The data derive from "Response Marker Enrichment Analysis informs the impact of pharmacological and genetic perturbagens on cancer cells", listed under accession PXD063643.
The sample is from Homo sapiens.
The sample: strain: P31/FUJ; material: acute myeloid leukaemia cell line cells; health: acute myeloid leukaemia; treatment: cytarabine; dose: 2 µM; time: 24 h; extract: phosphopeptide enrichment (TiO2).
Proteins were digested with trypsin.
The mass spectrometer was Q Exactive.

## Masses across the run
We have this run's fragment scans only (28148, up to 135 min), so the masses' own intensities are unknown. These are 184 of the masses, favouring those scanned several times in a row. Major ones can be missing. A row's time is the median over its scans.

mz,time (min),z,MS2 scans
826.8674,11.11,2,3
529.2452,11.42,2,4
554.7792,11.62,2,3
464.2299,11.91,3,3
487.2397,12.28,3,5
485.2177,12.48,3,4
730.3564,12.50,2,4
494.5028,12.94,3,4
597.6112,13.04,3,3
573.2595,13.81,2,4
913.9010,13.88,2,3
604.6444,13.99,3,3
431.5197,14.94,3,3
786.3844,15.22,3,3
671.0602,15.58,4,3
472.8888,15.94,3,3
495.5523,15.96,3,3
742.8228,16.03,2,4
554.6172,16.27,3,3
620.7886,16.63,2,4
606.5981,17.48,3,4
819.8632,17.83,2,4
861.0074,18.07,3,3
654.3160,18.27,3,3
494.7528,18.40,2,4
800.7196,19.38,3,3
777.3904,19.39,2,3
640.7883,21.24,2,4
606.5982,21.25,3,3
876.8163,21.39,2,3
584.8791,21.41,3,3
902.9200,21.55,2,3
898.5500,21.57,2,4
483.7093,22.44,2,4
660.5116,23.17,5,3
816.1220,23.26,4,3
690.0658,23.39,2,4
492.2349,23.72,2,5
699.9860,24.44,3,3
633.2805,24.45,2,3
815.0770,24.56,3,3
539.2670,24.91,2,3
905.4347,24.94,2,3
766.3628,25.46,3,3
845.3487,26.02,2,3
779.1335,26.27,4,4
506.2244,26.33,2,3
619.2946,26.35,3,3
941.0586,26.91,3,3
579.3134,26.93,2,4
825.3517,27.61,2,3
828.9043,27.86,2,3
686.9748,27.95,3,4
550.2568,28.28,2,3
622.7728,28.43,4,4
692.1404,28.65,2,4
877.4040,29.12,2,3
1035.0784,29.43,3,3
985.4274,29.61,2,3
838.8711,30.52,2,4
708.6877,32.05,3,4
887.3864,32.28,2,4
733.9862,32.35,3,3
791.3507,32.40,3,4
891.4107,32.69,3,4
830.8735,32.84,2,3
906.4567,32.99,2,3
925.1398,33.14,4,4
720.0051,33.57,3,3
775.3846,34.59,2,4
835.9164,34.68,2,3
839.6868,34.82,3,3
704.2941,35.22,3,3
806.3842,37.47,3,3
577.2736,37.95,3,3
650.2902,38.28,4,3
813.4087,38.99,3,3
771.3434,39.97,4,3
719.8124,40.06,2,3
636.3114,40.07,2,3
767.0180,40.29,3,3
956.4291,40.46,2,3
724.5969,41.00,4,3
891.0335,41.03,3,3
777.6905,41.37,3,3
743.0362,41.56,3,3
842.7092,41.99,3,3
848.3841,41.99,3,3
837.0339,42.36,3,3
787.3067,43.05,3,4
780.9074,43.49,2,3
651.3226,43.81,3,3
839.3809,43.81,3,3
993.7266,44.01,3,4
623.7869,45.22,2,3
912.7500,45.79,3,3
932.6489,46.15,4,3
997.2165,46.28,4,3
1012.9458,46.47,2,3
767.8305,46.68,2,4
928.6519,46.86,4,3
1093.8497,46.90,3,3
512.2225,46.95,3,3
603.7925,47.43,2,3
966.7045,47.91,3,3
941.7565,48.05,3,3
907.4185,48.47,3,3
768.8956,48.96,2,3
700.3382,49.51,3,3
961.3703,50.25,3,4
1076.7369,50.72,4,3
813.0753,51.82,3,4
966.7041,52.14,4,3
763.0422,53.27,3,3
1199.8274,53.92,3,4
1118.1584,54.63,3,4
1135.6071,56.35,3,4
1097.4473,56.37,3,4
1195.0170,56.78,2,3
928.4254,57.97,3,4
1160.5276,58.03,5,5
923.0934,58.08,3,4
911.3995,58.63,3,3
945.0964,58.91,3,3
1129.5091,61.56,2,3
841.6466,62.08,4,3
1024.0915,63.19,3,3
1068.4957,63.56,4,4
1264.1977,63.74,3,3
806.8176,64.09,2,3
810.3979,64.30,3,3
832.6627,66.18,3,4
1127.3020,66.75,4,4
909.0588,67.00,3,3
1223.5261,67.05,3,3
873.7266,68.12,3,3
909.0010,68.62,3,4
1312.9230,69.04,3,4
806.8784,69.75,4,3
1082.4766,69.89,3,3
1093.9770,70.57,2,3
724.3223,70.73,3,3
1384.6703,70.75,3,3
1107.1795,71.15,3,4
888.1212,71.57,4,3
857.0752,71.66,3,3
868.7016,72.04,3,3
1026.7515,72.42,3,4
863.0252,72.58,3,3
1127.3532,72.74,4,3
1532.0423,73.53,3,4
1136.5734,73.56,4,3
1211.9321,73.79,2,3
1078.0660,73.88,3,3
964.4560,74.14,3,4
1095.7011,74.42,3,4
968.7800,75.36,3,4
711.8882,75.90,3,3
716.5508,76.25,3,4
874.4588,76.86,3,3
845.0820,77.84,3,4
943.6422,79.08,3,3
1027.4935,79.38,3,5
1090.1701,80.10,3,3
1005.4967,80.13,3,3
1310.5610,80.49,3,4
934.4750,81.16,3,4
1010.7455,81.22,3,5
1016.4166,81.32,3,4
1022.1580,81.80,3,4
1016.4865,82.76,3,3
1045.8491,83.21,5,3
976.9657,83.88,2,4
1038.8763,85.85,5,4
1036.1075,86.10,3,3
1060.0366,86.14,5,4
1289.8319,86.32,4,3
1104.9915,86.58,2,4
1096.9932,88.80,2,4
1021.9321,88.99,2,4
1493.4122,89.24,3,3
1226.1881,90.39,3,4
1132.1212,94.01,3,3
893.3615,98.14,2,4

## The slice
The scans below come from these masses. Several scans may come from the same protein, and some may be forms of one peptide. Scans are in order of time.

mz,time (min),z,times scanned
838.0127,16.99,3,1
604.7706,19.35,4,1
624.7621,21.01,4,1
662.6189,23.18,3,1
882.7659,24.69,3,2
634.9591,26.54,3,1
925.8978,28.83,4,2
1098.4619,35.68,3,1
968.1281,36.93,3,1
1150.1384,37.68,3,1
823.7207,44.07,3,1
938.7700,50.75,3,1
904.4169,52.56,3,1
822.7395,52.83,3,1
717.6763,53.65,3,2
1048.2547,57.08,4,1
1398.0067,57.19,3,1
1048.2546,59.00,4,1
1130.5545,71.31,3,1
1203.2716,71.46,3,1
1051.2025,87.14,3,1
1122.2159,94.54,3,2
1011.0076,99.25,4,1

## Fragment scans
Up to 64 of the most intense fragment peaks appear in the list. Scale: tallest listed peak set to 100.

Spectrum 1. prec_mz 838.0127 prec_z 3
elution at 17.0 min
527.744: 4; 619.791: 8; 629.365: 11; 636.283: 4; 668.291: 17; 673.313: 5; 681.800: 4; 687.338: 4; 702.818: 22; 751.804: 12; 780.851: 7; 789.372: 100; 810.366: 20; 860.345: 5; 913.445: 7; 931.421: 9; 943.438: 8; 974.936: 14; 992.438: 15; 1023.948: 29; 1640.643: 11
Rank 1: AQS[+79.9663]VSLEGSAPS[+79.9663]PSPM[+15.9949]HSHHHR, tentative; AQS[+79.9663]VSLEGSAPSPS[+79.9663]PM[+15.9949]HSHHHR, speculative; AQSVS[+79.9663]LEGSAPS[+79.9663]PSPM[+15.9949]HSHHHR, speculative
The peaks do not settle the modification site.
Interpreted peaks (first sequence):
* 527.74 = y8^2
* 619.79 = y10^2
* 702.82 = y12-98^2
* 751.80 = y12^2
* 810.37 = y15-98^2
* 931.42 = y17-98^2
* 974.94 = y18-98^2
* 1023.95 = y18^2

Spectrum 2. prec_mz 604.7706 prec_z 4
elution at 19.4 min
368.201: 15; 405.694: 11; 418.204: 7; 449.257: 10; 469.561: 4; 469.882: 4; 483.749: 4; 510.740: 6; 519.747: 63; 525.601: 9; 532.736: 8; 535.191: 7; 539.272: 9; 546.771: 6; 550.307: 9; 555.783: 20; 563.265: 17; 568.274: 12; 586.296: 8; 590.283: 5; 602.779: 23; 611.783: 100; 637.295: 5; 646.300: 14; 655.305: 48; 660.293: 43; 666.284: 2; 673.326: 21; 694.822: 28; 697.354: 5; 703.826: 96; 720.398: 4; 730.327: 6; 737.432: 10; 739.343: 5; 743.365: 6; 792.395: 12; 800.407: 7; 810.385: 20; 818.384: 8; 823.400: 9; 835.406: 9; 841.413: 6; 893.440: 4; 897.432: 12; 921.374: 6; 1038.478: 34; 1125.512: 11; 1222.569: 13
Rank 1: AQS[+79.9663]VSLEGSAPSPSPMHSHHHR, fair; AQSVS[+79.9663]LEGSAPSPSPMHSHHHR, speculative
The peaks do not settle the modification site.
Interpreted peaks (first sequence):
* 405.69 = y6^2
* 469.56 = y12^3
* 510.74 = y8-18^2
* 519.75 = y8^2
* 535.19 = b5-18
* 563.27 = y9^2
* 586.30 = y4
* 602.78 = y10-18^2
* 611.78 = y10^2
* 646.30 = y11-18^2
* 655.31 = y11^2
* 666.28 = b6
* 673.33 = y5
* 694.82 = y12-18^2
* 697.35 = b7-98
* 703.83 = y12^2
* 739.34 = y13^2
* 810.39 = y6
* 823.40 = b17-98^2
* 841.41 = b9-98
* 921.37 = b9-18
* 1038.48 = y8
* 1125.51 = y9
* 1222.57 = y10

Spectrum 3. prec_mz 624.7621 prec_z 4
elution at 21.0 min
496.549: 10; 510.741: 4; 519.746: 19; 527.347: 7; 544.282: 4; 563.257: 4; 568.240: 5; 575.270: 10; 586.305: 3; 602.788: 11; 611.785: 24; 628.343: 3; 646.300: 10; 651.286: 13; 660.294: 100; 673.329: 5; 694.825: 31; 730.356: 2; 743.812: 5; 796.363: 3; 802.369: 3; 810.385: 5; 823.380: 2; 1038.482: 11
Rank 1: AQS[+79.9663]VSLEGSAPS[+79.9663]PSPMHSHHHR, tentative; AQSVS[+79.9663]LEGSAPS[+79.9663]PSPMHSHHHR, tentative
The peaks do not settle the modification site.
Interpreted peaks (first sequence):
* 510.74 = y8-18^2
* 519.75 = y8^2
* 563.26 = y9^2
* 586.31 = y4
* 602.79 = y10-18^2
* 611.79 = y10^2
* 646.30 = y11-98^2
* 673.33 = y5
* 694.83 = y12-98^2
* 743.81 = y12^2
* 802.37 = y15-98^2
* 810.39 = y6
* 1038.48 = y8

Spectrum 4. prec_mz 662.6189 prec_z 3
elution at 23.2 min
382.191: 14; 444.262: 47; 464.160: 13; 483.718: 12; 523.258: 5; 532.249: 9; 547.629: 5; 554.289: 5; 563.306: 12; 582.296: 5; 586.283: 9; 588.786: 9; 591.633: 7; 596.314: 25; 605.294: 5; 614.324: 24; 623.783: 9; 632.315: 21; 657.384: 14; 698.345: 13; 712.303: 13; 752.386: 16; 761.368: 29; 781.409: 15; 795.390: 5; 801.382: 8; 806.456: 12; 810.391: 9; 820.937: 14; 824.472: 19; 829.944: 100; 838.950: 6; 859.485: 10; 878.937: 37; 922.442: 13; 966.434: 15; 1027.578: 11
Rank 1: MHIEKDET[+79.9663]PLST[+79.9663]PTAR, fair; MHIEKDET[+79.9663]PLS[+79.9663]TPTAR, speculative
The peaks do not settle the modification site.
Interpreted peaks (first sequence):
* 382.19 = b3
* 444.26 = y4
* 483.72 = b8-98^2
* 532.25 = b9-98^2
* 588.79 = b10-98^2
* 614.32 = y6-98
* 632.32 = b11-98^2
* 712.30 = y6
* 810.39 = y14-98^2
* 824.47 = y8-98
* 922.44 = y8
* 966.43 = b8-98

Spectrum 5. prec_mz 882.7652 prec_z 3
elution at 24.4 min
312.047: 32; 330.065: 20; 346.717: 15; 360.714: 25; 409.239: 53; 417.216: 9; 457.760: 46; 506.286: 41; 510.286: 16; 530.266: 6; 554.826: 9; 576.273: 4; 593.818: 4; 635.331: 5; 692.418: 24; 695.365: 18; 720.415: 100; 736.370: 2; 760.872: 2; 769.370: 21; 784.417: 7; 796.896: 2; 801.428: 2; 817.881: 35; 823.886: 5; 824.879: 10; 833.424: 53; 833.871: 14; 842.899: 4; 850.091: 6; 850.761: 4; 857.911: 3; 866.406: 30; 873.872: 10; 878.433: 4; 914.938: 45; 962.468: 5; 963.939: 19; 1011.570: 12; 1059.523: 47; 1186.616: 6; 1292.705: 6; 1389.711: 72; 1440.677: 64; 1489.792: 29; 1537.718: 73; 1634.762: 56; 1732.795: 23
Rank 1: RPGAQPLPPPPPSQS[+79.9663]PEPTEPHPR, good
Interpreted peaks:
* 360.71 = b7^2
* 409.24 = b8^2
* 417.22 = y7^2
* 457.76 = b9^2
* 506.29 = y4
* 510.29 = b5
* 530.27 = y9^2
* 554.83 = b11^2
* 635.33 = y5
* 692.42 = a7
* 720.42 = b7
* 736.37 = y6
* 769.37 = y14-98^2
* 833.42 = y7
* 842.90 = b16^2
* 850.09 = prec-98^3
* 914.94 = y17-98^2
* 962.47 = y8
* 963.94 = y17^2
* 1011.57 = b10
* 1059.52 = y9
* 1292.71 = b13
* 1440.68 = y13-98
* 1489.79 = b15-98
* 1537.72 = y14-98
* 1634.76 = y15-98
* 1732.80 = y15

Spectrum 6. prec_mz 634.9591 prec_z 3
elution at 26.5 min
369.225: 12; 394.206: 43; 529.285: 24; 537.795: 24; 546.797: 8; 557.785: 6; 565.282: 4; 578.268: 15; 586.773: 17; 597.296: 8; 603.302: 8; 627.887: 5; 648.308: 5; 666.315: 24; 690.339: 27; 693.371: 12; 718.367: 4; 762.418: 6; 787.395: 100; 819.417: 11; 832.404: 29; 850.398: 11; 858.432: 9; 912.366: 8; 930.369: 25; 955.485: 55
Rank 1: ERVPDS[+79.9663]PSPAPSLEEGR, fair; ERVPDSPS[+79.9663]PAPSLEEGR, speculative
The peaks do not settle the modification site.
Interpreted peaks (first sequence):
* 394.21 = y7^2
* 597.30 = b5
* 603.30 = y5
* 666.32 = b6-98
* 690.34 = y6
* 787.40 = y7
* 850.40 = b8-98
* 858.43 = y8
* 930.37 = b8-18
* 955.49 = y9

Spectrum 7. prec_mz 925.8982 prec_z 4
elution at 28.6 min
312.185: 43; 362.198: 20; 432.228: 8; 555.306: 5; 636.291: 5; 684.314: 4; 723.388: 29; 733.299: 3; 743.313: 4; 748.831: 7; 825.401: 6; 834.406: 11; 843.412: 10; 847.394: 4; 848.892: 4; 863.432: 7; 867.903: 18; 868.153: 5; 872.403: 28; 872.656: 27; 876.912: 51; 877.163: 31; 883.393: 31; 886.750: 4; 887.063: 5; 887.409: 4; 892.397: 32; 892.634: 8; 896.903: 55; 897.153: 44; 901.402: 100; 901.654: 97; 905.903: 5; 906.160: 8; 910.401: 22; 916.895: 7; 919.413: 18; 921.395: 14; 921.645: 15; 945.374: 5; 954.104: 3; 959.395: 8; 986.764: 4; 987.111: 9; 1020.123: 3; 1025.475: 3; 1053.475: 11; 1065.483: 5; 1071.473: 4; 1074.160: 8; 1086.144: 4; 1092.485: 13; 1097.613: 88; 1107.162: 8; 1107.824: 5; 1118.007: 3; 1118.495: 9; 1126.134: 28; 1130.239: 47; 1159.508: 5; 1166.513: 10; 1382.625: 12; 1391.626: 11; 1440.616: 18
Rank 1: KS[+79.9663]SFNVSDVARPEAAGSPPEEGGC[+57.0215]TEGT[+79.9663]PAKDHR, speculative; KSS[+79.9663]FNVSDVARPEAAGSPPEEGGC[+57.0215]TEGT[+79.9663]PAKDHR, speculative; KS[+79.9663]SFNVSDVARPEAAGSPPEEGGC[+57.0215]T[+79.9663]EGTPAKDHR, speculative; KSS[+79.9663]FNVSDVARPEAAGSPPEEGGC[+57.0215]T[+79.9663]EGTPAKDHR, speculative
The peaks do not settle the modification site.
Interpreted peaks (first sequence):
* 362.20 = y6^2
* 432.23 = b4-98
* 555.31 = y4
* 636.29 = b11^2
* 684.31 = y13-98^2
* 723.39 = y6
* 733.30 = y13^2
* 743.31 = b6
* 748.83 = y14-98^2
* 843.41 = b17-98^2
* 847.39 = b8-98
* 848.89 = b16^2
* 863.43 = y8-98
* 883.39 = b17-18^2
* 892.40 = b17^2
* 901.40 = prec-98^4
* 901.65 = prec-98^4 13C
* 910.40 = y17-98^2
* 919.41 = y26^3
* 921.40 = prec-18^4
* 921.65 = prec-17^4
* 945.37 = b8
* 959.40 = y17^2
* 986.76 = y28^3
* 1053.48 = y21-98^2
* 1118.01 = y22-98^2
* 1118.50 = b21^2
* 1166.51 = b23-18^2
* 1440.62 = b28-98^2

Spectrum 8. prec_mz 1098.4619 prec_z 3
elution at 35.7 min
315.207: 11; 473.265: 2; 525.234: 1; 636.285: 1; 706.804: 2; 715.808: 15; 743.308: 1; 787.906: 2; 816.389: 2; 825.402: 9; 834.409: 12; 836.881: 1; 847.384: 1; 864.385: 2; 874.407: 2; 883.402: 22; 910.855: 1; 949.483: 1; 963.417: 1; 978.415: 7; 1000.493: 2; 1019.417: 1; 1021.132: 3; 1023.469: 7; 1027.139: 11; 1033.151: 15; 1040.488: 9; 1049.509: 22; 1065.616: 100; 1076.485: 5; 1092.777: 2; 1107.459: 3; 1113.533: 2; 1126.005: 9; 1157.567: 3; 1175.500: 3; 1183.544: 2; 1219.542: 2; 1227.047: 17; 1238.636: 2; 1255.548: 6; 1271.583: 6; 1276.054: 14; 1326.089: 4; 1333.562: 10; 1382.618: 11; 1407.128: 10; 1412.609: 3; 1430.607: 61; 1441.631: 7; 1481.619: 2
Rank 1: KS[+79.9663]SFNVSDVARPEAAGS[+79.9663]PPEEGGC[+57.0215]TEGTPAK selected as M+1, speculative; KSS[+79.9663]FNVSDVARPEAAGS[+79.9663]PPEEGGC[+57.0215]TEGTPAK selected as M+1, speculative
The peaks do not settle the modification site.
Interpreted peaks (first sequence):
* 315.21 = y3
* 473.27 = y5
* 636.29 = b11^2
* 706.80 = y14-17^2
* 743.31 = b6
* 847.38 = b8-98
* 883.40 = b17-98^2
* 1040.49 = y21-98^2
* 1271.58 = b11
* 1412.61 = y14-17

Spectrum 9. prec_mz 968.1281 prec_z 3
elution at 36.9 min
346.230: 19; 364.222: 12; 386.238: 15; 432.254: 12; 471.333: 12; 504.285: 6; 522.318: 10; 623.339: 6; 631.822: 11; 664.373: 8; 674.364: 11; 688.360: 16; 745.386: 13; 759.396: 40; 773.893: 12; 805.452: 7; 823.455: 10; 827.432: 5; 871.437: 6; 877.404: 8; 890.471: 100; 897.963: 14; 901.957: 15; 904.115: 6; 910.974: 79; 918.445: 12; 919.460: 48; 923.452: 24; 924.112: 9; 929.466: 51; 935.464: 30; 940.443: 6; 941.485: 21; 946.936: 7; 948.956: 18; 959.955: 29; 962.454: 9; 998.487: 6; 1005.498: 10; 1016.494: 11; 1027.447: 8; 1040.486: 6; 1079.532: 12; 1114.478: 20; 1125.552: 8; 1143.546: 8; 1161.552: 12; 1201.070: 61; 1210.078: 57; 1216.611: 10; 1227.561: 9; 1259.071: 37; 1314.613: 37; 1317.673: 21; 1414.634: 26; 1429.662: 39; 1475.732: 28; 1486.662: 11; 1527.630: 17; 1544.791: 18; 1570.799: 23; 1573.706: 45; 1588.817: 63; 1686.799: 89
Rank 1: KEKPELSEPSHLNGPSS[+79.9663]DPEAAFLSR, tentative; KEKPELSEPSHLNGPS[+79.9663]SDPEAAFLSR, speculative
The peaks do not settle the modification site.
Interpreted peaks (first sequence):
* 386.24 = b3
* 504.29 = y4-18
* 631.82 = b11^2
* 664.37 = y6
* 688.36 = b12^2
* 745.39 = b13^2
* 773.89 = b14^2
* 890.47 = y8
* 935.46 = prec-98^3
* 940.44 = b17-18^2
* 941.49 = b8
* 962.45 = prec-17^3
* 1005.50 = y9
* 1040.49 = y20-98^2
* 1161.55 = y11-98
* 1210.08 = y23-98^2
* 1259.07 = y23^2
* 1314.61 = y24-17^2
* 1429.66 = y14-98
* 1527.63 = y14

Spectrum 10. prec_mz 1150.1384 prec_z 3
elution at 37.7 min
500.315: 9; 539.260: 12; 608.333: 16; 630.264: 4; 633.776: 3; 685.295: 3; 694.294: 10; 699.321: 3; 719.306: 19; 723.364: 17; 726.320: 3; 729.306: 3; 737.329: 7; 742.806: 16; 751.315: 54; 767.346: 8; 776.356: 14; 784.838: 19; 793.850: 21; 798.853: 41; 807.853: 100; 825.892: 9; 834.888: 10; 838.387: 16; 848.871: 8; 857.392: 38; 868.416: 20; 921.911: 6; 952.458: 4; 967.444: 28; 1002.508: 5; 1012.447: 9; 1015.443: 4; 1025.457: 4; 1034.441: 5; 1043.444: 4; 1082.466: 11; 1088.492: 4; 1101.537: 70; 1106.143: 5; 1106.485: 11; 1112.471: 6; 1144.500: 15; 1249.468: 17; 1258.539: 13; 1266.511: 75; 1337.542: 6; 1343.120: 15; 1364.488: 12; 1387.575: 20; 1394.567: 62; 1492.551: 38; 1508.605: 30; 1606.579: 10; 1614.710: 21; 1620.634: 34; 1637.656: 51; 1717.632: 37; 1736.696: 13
Rank 1: SKEGHSLEM[+15.9949]ENENLVENGADS[+79.9663]DEDDNSFLK, firm
Interpreted peaks:
* 539.26 = b5
* 608.33 = y5
* 685.30 = b12-18^2
* 694.29 = b12^2
* 723.36 = y6
* 742.81 = b13-17^2
* 751.32 = b13^2
* 798.85 = b14-18^2
* 807.85 = b14^2
* 838.39 = y7
* 848.87 = b15-17^2
* 857.39 = b15^2
* 868.42 = b8
* 921.91 = b16^2
* 967.44 = y8
* 1015.44 = b9
* 1034.44 = b19-17^2
* 1082.47 = y9
* 1144.50 = b10
* 1249.47 = y10
* 1258.54 = b11
* 1266.51 = y11-98
* 1337.54 = y12-98
* 1364.49 = y11
* 1387.58 = b12
* 1394.57 = y13-98
* 1492.55 = y13
* 1508.61 = y14-98
* 1606.58 = y14
* 1614.71 = b14
* 1637.66 = y15-98
* 1717.63 = y15-18
* 1736.70 = y16-98

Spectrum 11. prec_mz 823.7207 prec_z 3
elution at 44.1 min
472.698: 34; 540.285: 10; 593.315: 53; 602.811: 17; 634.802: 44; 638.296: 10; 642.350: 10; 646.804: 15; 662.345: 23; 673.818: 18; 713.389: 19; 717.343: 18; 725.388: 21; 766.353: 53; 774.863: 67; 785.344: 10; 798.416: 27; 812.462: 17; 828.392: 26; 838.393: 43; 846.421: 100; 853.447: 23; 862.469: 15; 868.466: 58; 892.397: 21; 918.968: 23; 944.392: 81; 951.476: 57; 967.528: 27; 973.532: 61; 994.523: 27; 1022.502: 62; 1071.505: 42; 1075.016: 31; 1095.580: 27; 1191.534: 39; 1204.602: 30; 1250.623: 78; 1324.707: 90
Rank 1: KSTGSVDYLALDFQPSS[+79.9663]PSPHR, good
Interpreted peaks:
* 472.70 = y8^2
* 593.32 = y5
* 838.39 = b8
* 846.42 = y8-98
* 944.39 = y8
* 951.48 = b9
* 994.52 = a10
* 1022.50 = b10
* 1250.62 = b12

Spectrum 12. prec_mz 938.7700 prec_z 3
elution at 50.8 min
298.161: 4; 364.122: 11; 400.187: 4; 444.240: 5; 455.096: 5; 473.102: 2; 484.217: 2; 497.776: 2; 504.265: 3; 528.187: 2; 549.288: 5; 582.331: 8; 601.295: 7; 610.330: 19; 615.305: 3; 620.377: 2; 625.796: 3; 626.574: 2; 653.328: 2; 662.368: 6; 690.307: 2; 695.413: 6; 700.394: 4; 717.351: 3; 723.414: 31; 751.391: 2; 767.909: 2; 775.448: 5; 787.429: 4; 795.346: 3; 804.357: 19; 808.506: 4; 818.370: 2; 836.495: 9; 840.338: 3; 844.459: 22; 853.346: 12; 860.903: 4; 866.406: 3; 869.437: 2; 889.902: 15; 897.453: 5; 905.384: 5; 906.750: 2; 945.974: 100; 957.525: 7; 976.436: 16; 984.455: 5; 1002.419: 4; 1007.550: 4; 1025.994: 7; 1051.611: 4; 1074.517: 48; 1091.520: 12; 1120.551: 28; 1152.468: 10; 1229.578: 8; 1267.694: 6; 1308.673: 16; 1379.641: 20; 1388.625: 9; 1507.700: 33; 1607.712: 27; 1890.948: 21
Rank 1: TEN[+0.9840]GTC[+57.0215]PSPPQPLS[+79.9663]PAAALGSGSAAAVPK, tentative
Interpreted peaks:
* 700.39 = y8
* 787.43 = y9
* 844.46 = y10
* 957.53 = y11
* 1152.47 = b11-18
* 1267.69 = y15

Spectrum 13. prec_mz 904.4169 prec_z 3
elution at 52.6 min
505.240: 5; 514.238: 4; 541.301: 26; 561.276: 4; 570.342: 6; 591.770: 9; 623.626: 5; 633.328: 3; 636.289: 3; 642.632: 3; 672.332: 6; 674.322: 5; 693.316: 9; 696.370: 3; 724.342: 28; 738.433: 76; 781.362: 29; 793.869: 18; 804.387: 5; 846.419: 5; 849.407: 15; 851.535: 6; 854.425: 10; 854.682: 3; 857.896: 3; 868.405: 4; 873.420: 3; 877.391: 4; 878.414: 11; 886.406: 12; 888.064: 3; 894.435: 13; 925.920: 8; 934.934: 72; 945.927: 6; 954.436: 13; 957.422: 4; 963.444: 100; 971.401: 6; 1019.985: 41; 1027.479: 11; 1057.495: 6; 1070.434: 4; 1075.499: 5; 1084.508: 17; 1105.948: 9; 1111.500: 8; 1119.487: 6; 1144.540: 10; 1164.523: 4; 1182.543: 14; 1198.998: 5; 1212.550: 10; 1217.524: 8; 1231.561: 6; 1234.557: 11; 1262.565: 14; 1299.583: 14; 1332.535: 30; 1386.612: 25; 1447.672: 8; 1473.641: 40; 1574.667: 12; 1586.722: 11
Rank 1: SLDDLEIGPGQLSSSTFDSEKNESR, good
Interpreted peaks:
* 505.24 = y4
* 633.33 = y5
* 793.87 = y14^2
* 849.41 = y7
* 857.90 = y15^2
* 886.41 = y16^2
* 925.92 = y17-18^2
* 934.93 = y17^2
* 954.44 = y18-18^2
* 963.44 = y18^2
* 1019.99 = y19^2
* 1075.50 = y20-18^2
* 1084.51 = y20^2
* 1111.50 = y9
* 1212.55 = y10
* 1299.58 = y11
* 1386.61 = y12
* 1473.64 = y13
* 1586.72 = y14

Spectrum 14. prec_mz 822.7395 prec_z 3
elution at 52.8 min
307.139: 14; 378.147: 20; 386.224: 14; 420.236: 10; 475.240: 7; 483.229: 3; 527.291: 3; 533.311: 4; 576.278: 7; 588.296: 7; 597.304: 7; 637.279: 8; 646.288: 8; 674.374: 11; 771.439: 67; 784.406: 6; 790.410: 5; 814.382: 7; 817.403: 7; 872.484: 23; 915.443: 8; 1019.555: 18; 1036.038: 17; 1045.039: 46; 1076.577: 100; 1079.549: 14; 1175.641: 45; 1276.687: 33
Rank 1: PIS[+79.9663]PGLSYASHTVGFTPPTSLTR, good
Interpreted peaks:
* 378.15 = b3
* 386.22 = y7^2
* 597.30 = b12-98^2
* 637.28 = b12-18^2
* 646.29 = b12^2
* 674.37 = y6
* 771.44 = y7
* 872.48 = y8
* 1019.56 = y9
* 1036.04 = y20-18^2
* 1045.04 = y20^2
* 1076.58 = y10
* 1079.55 = y21-98^2
* 1175.64 = y11
* 1276.69 = y12

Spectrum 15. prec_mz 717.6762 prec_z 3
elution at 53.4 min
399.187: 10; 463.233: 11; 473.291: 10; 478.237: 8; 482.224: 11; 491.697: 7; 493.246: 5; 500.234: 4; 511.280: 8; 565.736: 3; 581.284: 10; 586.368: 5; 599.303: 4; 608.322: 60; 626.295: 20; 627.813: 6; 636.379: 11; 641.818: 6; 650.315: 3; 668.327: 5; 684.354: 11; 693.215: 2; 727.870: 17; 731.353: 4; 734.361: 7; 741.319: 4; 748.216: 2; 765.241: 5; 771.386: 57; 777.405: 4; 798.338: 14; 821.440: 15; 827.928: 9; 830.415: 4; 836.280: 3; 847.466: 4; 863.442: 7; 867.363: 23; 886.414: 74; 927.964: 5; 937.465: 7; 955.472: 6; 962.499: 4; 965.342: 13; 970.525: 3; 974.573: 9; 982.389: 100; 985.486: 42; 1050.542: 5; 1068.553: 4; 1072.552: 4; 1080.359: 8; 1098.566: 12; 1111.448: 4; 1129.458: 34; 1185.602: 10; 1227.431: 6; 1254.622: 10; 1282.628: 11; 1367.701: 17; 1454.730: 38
Rank 1: PTEATVSLS[+79.9663]SLVDYPHQAR, firm
Interpreted peaks:
* 399.19 = b4
* 482.22 = b5-18
* 493.25 = y8^2
* 500.23 = b5
* 511.28 = y4
* 581.28 = b6-18
* 599.30 = b6
* 608.32 = y5
* 627.81 = y11-98^2
* 668.33 = b7-18
* 684.35 = y12-98^2
* 727.87 = y13-98^2
* 771.39 = y6
* 777.41 = y14-98^2
* 827.93 = y15-98^2
* 863.44 = y16-98^2
* 886.41 = y7
* 927.96 = y17-98^2
* 955.47 = b10-98
* 985.49 = y8
* 1068.55 = b11-98
* 1098.57 = y9
* 1185.60 = y10
* 1254.62 = y11-98
* 1367.70 = y12-98
* 1454.73 = y13-98

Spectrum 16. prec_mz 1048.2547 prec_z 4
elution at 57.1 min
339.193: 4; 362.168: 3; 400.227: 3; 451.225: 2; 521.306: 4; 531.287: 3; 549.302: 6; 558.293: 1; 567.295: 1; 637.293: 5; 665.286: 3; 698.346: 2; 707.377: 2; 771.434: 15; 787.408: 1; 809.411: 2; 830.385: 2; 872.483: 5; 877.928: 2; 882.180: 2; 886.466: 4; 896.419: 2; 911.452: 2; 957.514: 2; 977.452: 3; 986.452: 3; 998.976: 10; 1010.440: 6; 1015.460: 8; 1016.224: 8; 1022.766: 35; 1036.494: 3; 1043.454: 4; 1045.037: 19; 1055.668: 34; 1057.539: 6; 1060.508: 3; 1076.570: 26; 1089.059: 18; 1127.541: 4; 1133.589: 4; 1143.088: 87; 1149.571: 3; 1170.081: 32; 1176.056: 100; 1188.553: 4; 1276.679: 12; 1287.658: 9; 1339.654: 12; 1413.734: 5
Rank 1: T[+79.9663]VSSPIPYTPSPSSSRPIS[+79.9663]PGLSYASHTVGFTPPTSLTR, speculative; T[+79.9663]VSSPIPYTPS[+79.9663]PSSSRPISPGLSYASHTVGFTPPTSLTR, speculative; TVSS[+79.9663]PIPY[+79.9663]TPSPSSSRPISPGLSYASHTVGFTPPTSLTR, speculative; T[+79.9663]VSSPIPYT[+79.9663]PSPSSSRPISPGLSYASHTVGFTPPTSLTR, speculative
The peaks do not settle the modification site.
Interpreted peaks (first sequence):
* 362.17 = PYT internal
* 637.29 = a6
* 665.29 = b6
* 707.38 = y13^2
* 771.43 = y7
* 872.48 = y8
* 911.45 = y17^2
* 1045.04 = y20^2
* 1076.57 = y10
* 1276.68 = y12
* 1413.73 = y13

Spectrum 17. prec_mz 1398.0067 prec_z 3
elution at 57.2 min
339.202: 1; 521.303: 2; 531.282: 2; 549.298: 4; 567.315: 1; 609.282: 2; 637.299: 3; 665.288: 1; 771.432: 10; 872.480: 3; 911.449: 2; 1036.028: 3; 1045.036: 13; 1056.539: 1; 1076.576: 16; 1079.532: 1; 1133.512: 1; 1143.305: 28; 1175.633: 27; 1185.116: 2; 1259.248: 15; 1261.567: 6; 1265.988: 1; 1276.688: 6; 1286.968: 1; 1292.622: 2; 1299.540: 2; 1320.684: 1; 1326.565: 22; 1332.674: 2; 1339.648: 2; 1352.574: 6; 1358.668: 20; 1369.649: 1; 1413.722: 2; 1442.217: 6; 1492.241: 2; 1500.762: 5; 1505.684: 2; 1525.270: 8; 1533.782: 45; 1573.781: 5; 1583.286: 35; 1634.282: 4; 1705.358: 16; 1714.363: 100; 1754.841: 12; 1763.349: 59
Rank 1: T[+79.9663]VSSPIPYTPSPSSSRPIS[+79.9663]PGLSYASHTVGFTPPTSLTR selected as M+2, speculative; TVSS[+79.9663]PIPYTPSPS[+79.9663]SSRPISPGLSYASHTVGFTPPTSLTR selected as M+2, speculative; T[+79.9663]VSSPIPYTPS[+79.9663]PSSSRPISPGLSYASHTVGFTPPTSLTR selected as M+2, speculative
The peaks do not settle the modification site.
Interpreted peaks (first sequence):
* 567.32 = b6-98
* 665.29 = b6
* 771.43 = y7
* 872.48 = y8
* 911.45 = y17^2
* 1036.03 = y20-18^2
* 1045.04 = y20^2
* 1076.58 = y10
* 1079.53 = b21-98^2
* 1175.63 = y11
* 1276.69 = y12
* 1413.72 = y13
* 1442.22 = y27^2
* 1500.76 = y14
* 1533.78 = y30-98^2
* 1573.78 = y30-18^2
* 1714.36 = y33-98^2
* 1754.84 = y33-17^2
* 1763.35 = y33^2

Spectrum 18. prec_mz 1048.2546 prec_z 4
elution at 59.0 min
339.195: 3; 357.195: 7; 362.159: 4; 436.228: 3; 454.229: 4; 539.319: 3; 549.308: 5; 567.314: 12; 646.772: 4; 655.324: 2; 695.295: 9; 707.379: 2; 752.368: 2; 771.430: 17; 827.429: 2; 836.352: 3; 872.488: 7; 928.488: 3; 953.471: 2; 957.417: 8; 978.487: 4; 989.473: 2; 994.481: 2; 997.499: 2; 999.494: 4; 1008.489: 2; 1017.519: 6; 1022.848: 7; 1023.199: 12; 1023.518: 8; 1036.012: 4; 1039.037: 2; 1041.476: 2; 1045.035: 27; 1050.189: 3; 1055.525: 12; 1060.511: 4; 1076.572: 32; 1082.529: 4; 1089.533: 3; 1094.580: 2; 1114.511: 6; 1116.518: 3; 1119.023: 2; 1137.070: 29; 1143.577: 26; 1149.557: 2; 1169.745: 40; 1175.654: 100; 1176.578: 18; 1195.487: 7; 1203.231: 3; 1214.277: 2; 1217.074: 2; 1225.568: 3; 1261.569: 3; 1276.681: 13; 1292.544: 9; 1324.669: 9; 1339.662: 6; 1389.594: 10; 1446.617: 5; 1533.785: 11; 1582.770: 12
Rank 1: TVSS[+79.9663]PIPYTPS[+79.9663]PSSSRPISPGLSYASHTVGFTPPTSLTR, tentative; TVS[+79.9663]SPIPYTPS[+79.9663]PSSSRPISPGLSYASHTVGFTPPTSLTR, speculative; T[+79.9663]VSSPIPYTPS[+79.9663]PSSSRPISPGLSYASHTVGFTPPTSLTR, speculative; TVSSPIPYT[+79.9663]PS[+79.9663]PSSSRPISPGLSYASHTVGFTPPTSLTR, speculative
The peaks do not settle the modification site.
Interpreted peaks (first sequence):
* 454.23 = b5-98
* 567.31 = b6-98
* 707.38 = y13^2
* 771.43 = y7
* 827.43 = b8-98
* 872.49 = y8
* 928.49 = b9-98
* 1045.04 = y20^2
* 1055.53 = y30^3
* 1076.57 = y10
* 1143.58 = y32^3
* 1175.65 = y11
* 1276.68 = y12
* 1533.79 = y30-98^2
* 1582.77 = y30^2

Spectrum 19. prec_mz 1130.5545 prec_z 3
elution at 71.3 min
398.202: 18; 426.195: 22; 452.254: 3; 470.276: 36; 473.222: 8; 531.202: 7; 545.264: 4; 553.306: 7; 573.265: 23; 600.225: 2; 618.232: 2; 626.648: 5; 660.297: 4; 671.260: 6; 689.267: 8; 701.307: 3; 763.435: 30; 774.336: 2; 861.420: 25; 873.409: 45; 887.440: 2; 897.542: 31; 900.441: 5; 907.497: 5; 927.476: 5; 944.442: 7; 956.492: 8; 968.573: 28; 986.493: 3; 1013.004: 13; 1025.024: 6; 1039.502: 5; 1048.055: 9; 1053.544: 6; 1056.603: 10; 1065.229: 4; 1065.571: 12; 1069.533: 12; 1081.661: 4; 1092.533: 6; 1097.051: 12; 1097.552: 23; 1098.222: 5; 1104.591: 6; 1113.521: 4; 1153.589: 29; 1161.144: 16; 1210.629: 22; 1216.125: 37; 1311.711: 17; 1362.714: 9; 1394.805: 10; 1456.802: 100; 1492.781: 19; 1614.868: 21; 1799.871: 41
Rank 1: [-17.0265]-QGSGLFSNVLISGHGPGAHPQLPLT[+79.9663]PLT[+79.9663]PTPR, good
Interpreted peaks:
* 398.20 = a5
* 426.20 = b5
* 452.25 = y4-18
* 470.28 = y4
* 553.31 = y5-98
* 573.27 = b6
* 660.30 = b7
* 763.44 = y7-98
* 774.34 = b8
* 861.42 = y7
* 873.41 = b9
* 900.44 = b19^2
* 944.44 = y8-98
* 956.49 = y18-98^2
* 986.49 = b10
* 1013.00 = b21^2
* 1025.02 = y19-98^2
* 1053.54 = y20-98^2
* 1069.53 = b22^2
* 1097.05 = y21-98^2
* 1097.55 = y21-98^2 13C
* 1153.59 = y22-98^2
* 1216.13 = b25-98^2
* 1492.78 = y13-98
* 1799.87 = b19

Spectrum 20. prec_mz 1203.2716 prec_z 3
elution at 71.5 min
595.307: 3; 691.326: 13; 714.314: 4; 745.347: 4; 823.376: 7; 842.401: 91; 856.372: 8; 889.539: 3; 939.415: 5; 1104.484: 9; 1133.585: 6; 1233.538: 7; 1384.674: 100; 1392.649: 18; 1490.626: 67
Rank 1: RGS[+79.9663]LQAYTFEEQPTLPVLLPTSSGLPPGWEEK, tentative; RGSLQAYT[+79.9663]FEEQPTLPVLLPTSSGLPPGWEEK, speculative
The peaks do not settle the modification site.
Interpreted peaks (first sequence):
* 745.35 = y6
* 842.40 = y7
* 856.37 = b7
* 939.42 = b8-18
* 1104.48 = b9
* 1233.54 = b10
* 1384.67 = y13
* 1392.65 = b12-98
* 1490.63 = b12

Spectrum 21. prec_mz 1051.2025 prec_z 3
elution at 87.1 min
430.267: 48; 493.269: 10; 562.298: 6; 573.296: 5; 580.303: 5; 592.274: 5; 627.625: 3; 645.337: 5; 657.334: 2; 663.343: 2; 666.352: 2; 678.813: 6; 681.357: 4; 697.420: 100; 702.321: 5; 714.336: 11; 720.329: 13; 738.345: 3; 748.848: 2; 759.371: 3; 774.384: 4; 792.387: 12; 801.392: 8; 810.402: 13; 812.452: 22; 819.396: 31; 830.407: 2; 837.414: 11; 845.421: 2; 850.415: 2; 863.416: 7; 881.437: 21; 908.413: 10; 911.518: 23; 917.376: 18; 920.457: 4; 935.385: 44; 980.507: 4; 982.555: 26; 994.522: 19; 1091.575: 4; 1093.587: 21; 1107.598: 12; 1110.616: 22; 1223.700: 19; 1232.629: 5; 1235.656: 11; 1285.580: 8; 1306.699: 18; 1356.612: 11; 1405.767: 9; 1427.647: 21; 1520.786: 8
Rank 1: EGASS[+79.9663]PVQVPGPVAASTEALLQAVDPGLPSVK, fair; EGAS[+79.9663]SPVQVPGPVAASTEALLQAVDPGLPSVK, speculative
The peaks do not settle the modification site.
Interpreted peaks (first sequence):
* 430.27 = y4
* 697.42 = y7
* 738.35 = b8-98
* 812.45 = y8
* 837.41 = b9-98
* 911.52 = y9
* 917.38 = b9-18
* 935.39 = b9
* 982.56 = y10
* 1093.59 = y11-17
* 1110.62 = y11
* 1223.70 = y12
* 1285.58 = b13
* 1356.61 = b14
* 1427.65 = b15

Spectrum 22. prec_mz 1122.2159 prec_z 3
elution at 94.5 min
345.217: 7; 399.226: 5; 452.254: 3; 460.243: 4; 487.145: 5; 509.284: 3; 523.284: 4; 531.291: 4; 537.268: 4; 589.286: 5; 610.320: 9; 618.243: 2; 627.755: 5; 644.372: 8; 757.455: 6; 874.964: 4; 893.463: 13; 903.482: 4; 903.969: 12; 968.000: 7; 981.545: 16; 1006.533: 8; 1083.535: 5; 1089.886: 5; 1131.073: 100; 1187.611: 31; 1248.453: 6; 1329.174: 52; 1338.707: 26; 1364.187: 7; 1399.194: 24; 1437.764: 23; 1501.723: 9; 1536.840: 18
Rank 1: SPLTAAS[+79.9663]PGELPTEGAGPDVVEDISHLLADVAR, fair; S[+79.9663]PLTAASPGELPTEGAGPDVVEDISHLLADVAR, speculative
The peaks do not settle the modification site.
Interpreted peaks (first sequence):
* 399.23 = b4
* 452.25 = b5-18
* 460.24 = y4
* 523.28 = b6-18
* 531.29 = y5
* 610.32 = b7-98
* 644.37 = y6
* 757.46 = y7
* 874.96 = y16^2
* 903.48 = y17^2
* 981.55 = y9
* 1006.53 = b11-98
* 1131.07 = y22^2
* 1187.61 = y23^2
* 1329.17 = y26^2
* 1338.71 = y12
* 1399.19 = y28-98^2
* 1437.76 = y13
* 1501.72 = b30-18^2
* 1536.84 = y14

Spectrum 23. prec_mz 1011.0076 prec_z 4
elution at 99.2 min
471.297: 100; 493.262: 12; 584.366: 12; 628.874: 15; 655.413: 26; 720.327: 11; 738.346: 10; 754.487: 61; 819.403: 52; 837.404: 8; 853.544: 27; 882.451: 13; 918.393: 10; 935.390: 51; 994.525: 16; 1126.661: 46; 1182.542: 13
Rank 1: EGASS[+79.9663]PVQVPGPVAASTEALLQEAQC[+57.0215]SGLSWVVALPQVK, tentative; EGAS[+79.9663]SPVQVPGPVAASTEALLQEAQC[+57.0215]SGLSWVVALPQVK, speculative
The peaks do not settle the modification site.
Interpreted peaks (first sequence):
* 471.30 = y4
* 584.37 = y5
* 655.41 = y6
* 738.35 = b8-98
* 754.49 = y7
* 837.40 = b9-98
* 853.54 = y8
* 935.39 = b9
* 1126.66 = y10

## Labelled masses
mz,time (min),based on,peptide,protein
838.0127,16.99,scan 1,AQS[+79.9663]VSLEGSAPS[+79.9663]PSPM[+15.9949]HSHHHR (uncertain),"RASGRP2, if the peptide is right"
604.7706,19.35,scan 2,AQS[+79.9663]VSLEGSAPSPSPMHSHHHR (site uncertain),RASGRP2
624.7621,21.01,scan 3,AQS[+79.9663]VSLEGSAPS[+79.9663]PSPMHSHHHR (site uncertain),RASGRP2
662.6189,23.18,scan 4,MHIEKDET[+79.9663]PLST[+79.9663]PTAR (site uncertain),DACH1
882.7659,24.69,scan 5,RPGAQPLPPPPPSQS[+79.9663]PEPTEPHPR,MBD1
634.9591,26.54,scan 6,ERVPDS[+79.9663]PSPAPSLEEGR (site uncertain),DACH1
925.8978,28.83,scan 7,KS[+79.9663]SFNVSDVARPEAAGSPPEEGGC[+57.0215]TEGT[+79.9663]PAKDHR (site uncertain),ARHGAP45
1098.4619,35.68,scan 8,KS[+79.9663]SFNVSDVARPEAAGS[+79.9663]PPEEGGC[+57.0215]TEGTPAK selected as M+1 (only a guess),"ARHGAP45, if the peptide is right"
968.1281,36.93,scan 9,KEKPELSEPSHLNGPSS[+79.9663]DPEAAFLSR (site uncertain),WNK1
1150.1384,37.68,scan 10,SKEGHSLEM[+15.9949]ENENLVENGADS[+79.9663]DEDDNSFLK,LIMA1
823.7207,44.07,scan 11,KSTGSVDYLALDFQPSS[+79.9663]PSPHR,GAB2
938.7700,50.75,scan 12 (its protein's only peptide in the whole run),TEN[+0.9840]GTC[+57.0215]PSPPQPLS[+79.9663]PAAALGSGSAAAVPK (uncertain),"FOXC1, if the peptide is right (rests on one peptide)"
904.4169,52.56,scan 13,SLDDLEIGPGQLSSSTFDSEKNESR,LIMA1
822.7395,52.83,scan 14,PIS[+79.9663]PGLSYASHTVGFTPPTSLTR,CCDC6
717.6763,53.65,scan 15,PTEATVSLS[+79.9663]SLVDYPHQAR,ARHGAP45
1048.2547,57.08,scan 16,T[+79.9663]VSSPIPYTPSPSSSRPIS[+79.9663]PGLSYASHTVGFTPPTSLTR (only a guess),"CCDC6, if the peptide is right"
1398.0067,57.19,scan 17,T[+79.9663]VSSPIPYTPSPSSSRPIS[+79.9663]PGLSYASHTVGFTPPTSLTR selected as M+2 (only a guess),"CCDC6, if the peptide is right"
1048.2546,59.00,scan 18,TVSS[+79.9663]PIPYTPS[+79.9663]PSSSRPISPGLSYASHTVGFTPPTSLTR (only a guess),"CCDC6, if the peptide is right"
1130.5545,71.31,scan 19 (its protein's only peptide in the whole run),[-17.0265]-QGSGLFSNVLISGHGPGAHPQLPLT[+79.9663]PLT[+79.9663]PTPR,TRERF1 (rests on one peptide)
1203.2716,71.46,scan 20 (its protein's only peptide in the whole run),RGS[+79.9663]LQAYTFEEQPTLPVLLPTSSGLPPGWEEK (only a guess),"NEDD4, if the peptide is right (rests on one peptide)"
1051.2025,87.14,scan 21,EGASS[+79.9663]PVQVPGPVAASTEALLQAVDPGLPSVK (site uncertain),a variant or close relative of MBD1
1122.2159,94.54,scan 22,SPLTAAS[+79.9663]PGELPTEGAGPDVVEDISHLLADVAR (site uncertain),ARHGAP45
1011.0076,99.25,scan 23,EGASS[+79.9663]PVQVPGPVAASTEALLQEAQC[+57.0215]SGLSWVVALPQVK (only a guess),"MBD1, if the peptide is right"

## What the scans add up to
- Scans 4 and 6: 2 peptides of Dachshund homolog 1 (DACH1, Q9UI36). These scans cover residues 486-502 and 571-586 of its 758 residues.
- Scans 5 and 21: 2 peptides of Methyl-CpG-binding domain protein 1 (MBD1, Q9UIS9) or of its close relatives. Scan 23 may belong here too.
- Scans 7, 15 and 22: 3 peptides of Rho GTPase-activating protein 45 (ARHGAP45, Q92619). These scans cover residues 93-125, 576-609 and 943-961 of its 1136 residues. Scan 8 may belong here too.
- Scans 10 and 13: 2 peptides of LIM domain and actin-binding protein 1 (LIMA1, Q9UHB6). These scans cover residues 230-254 and 666-695 of its 759 residues.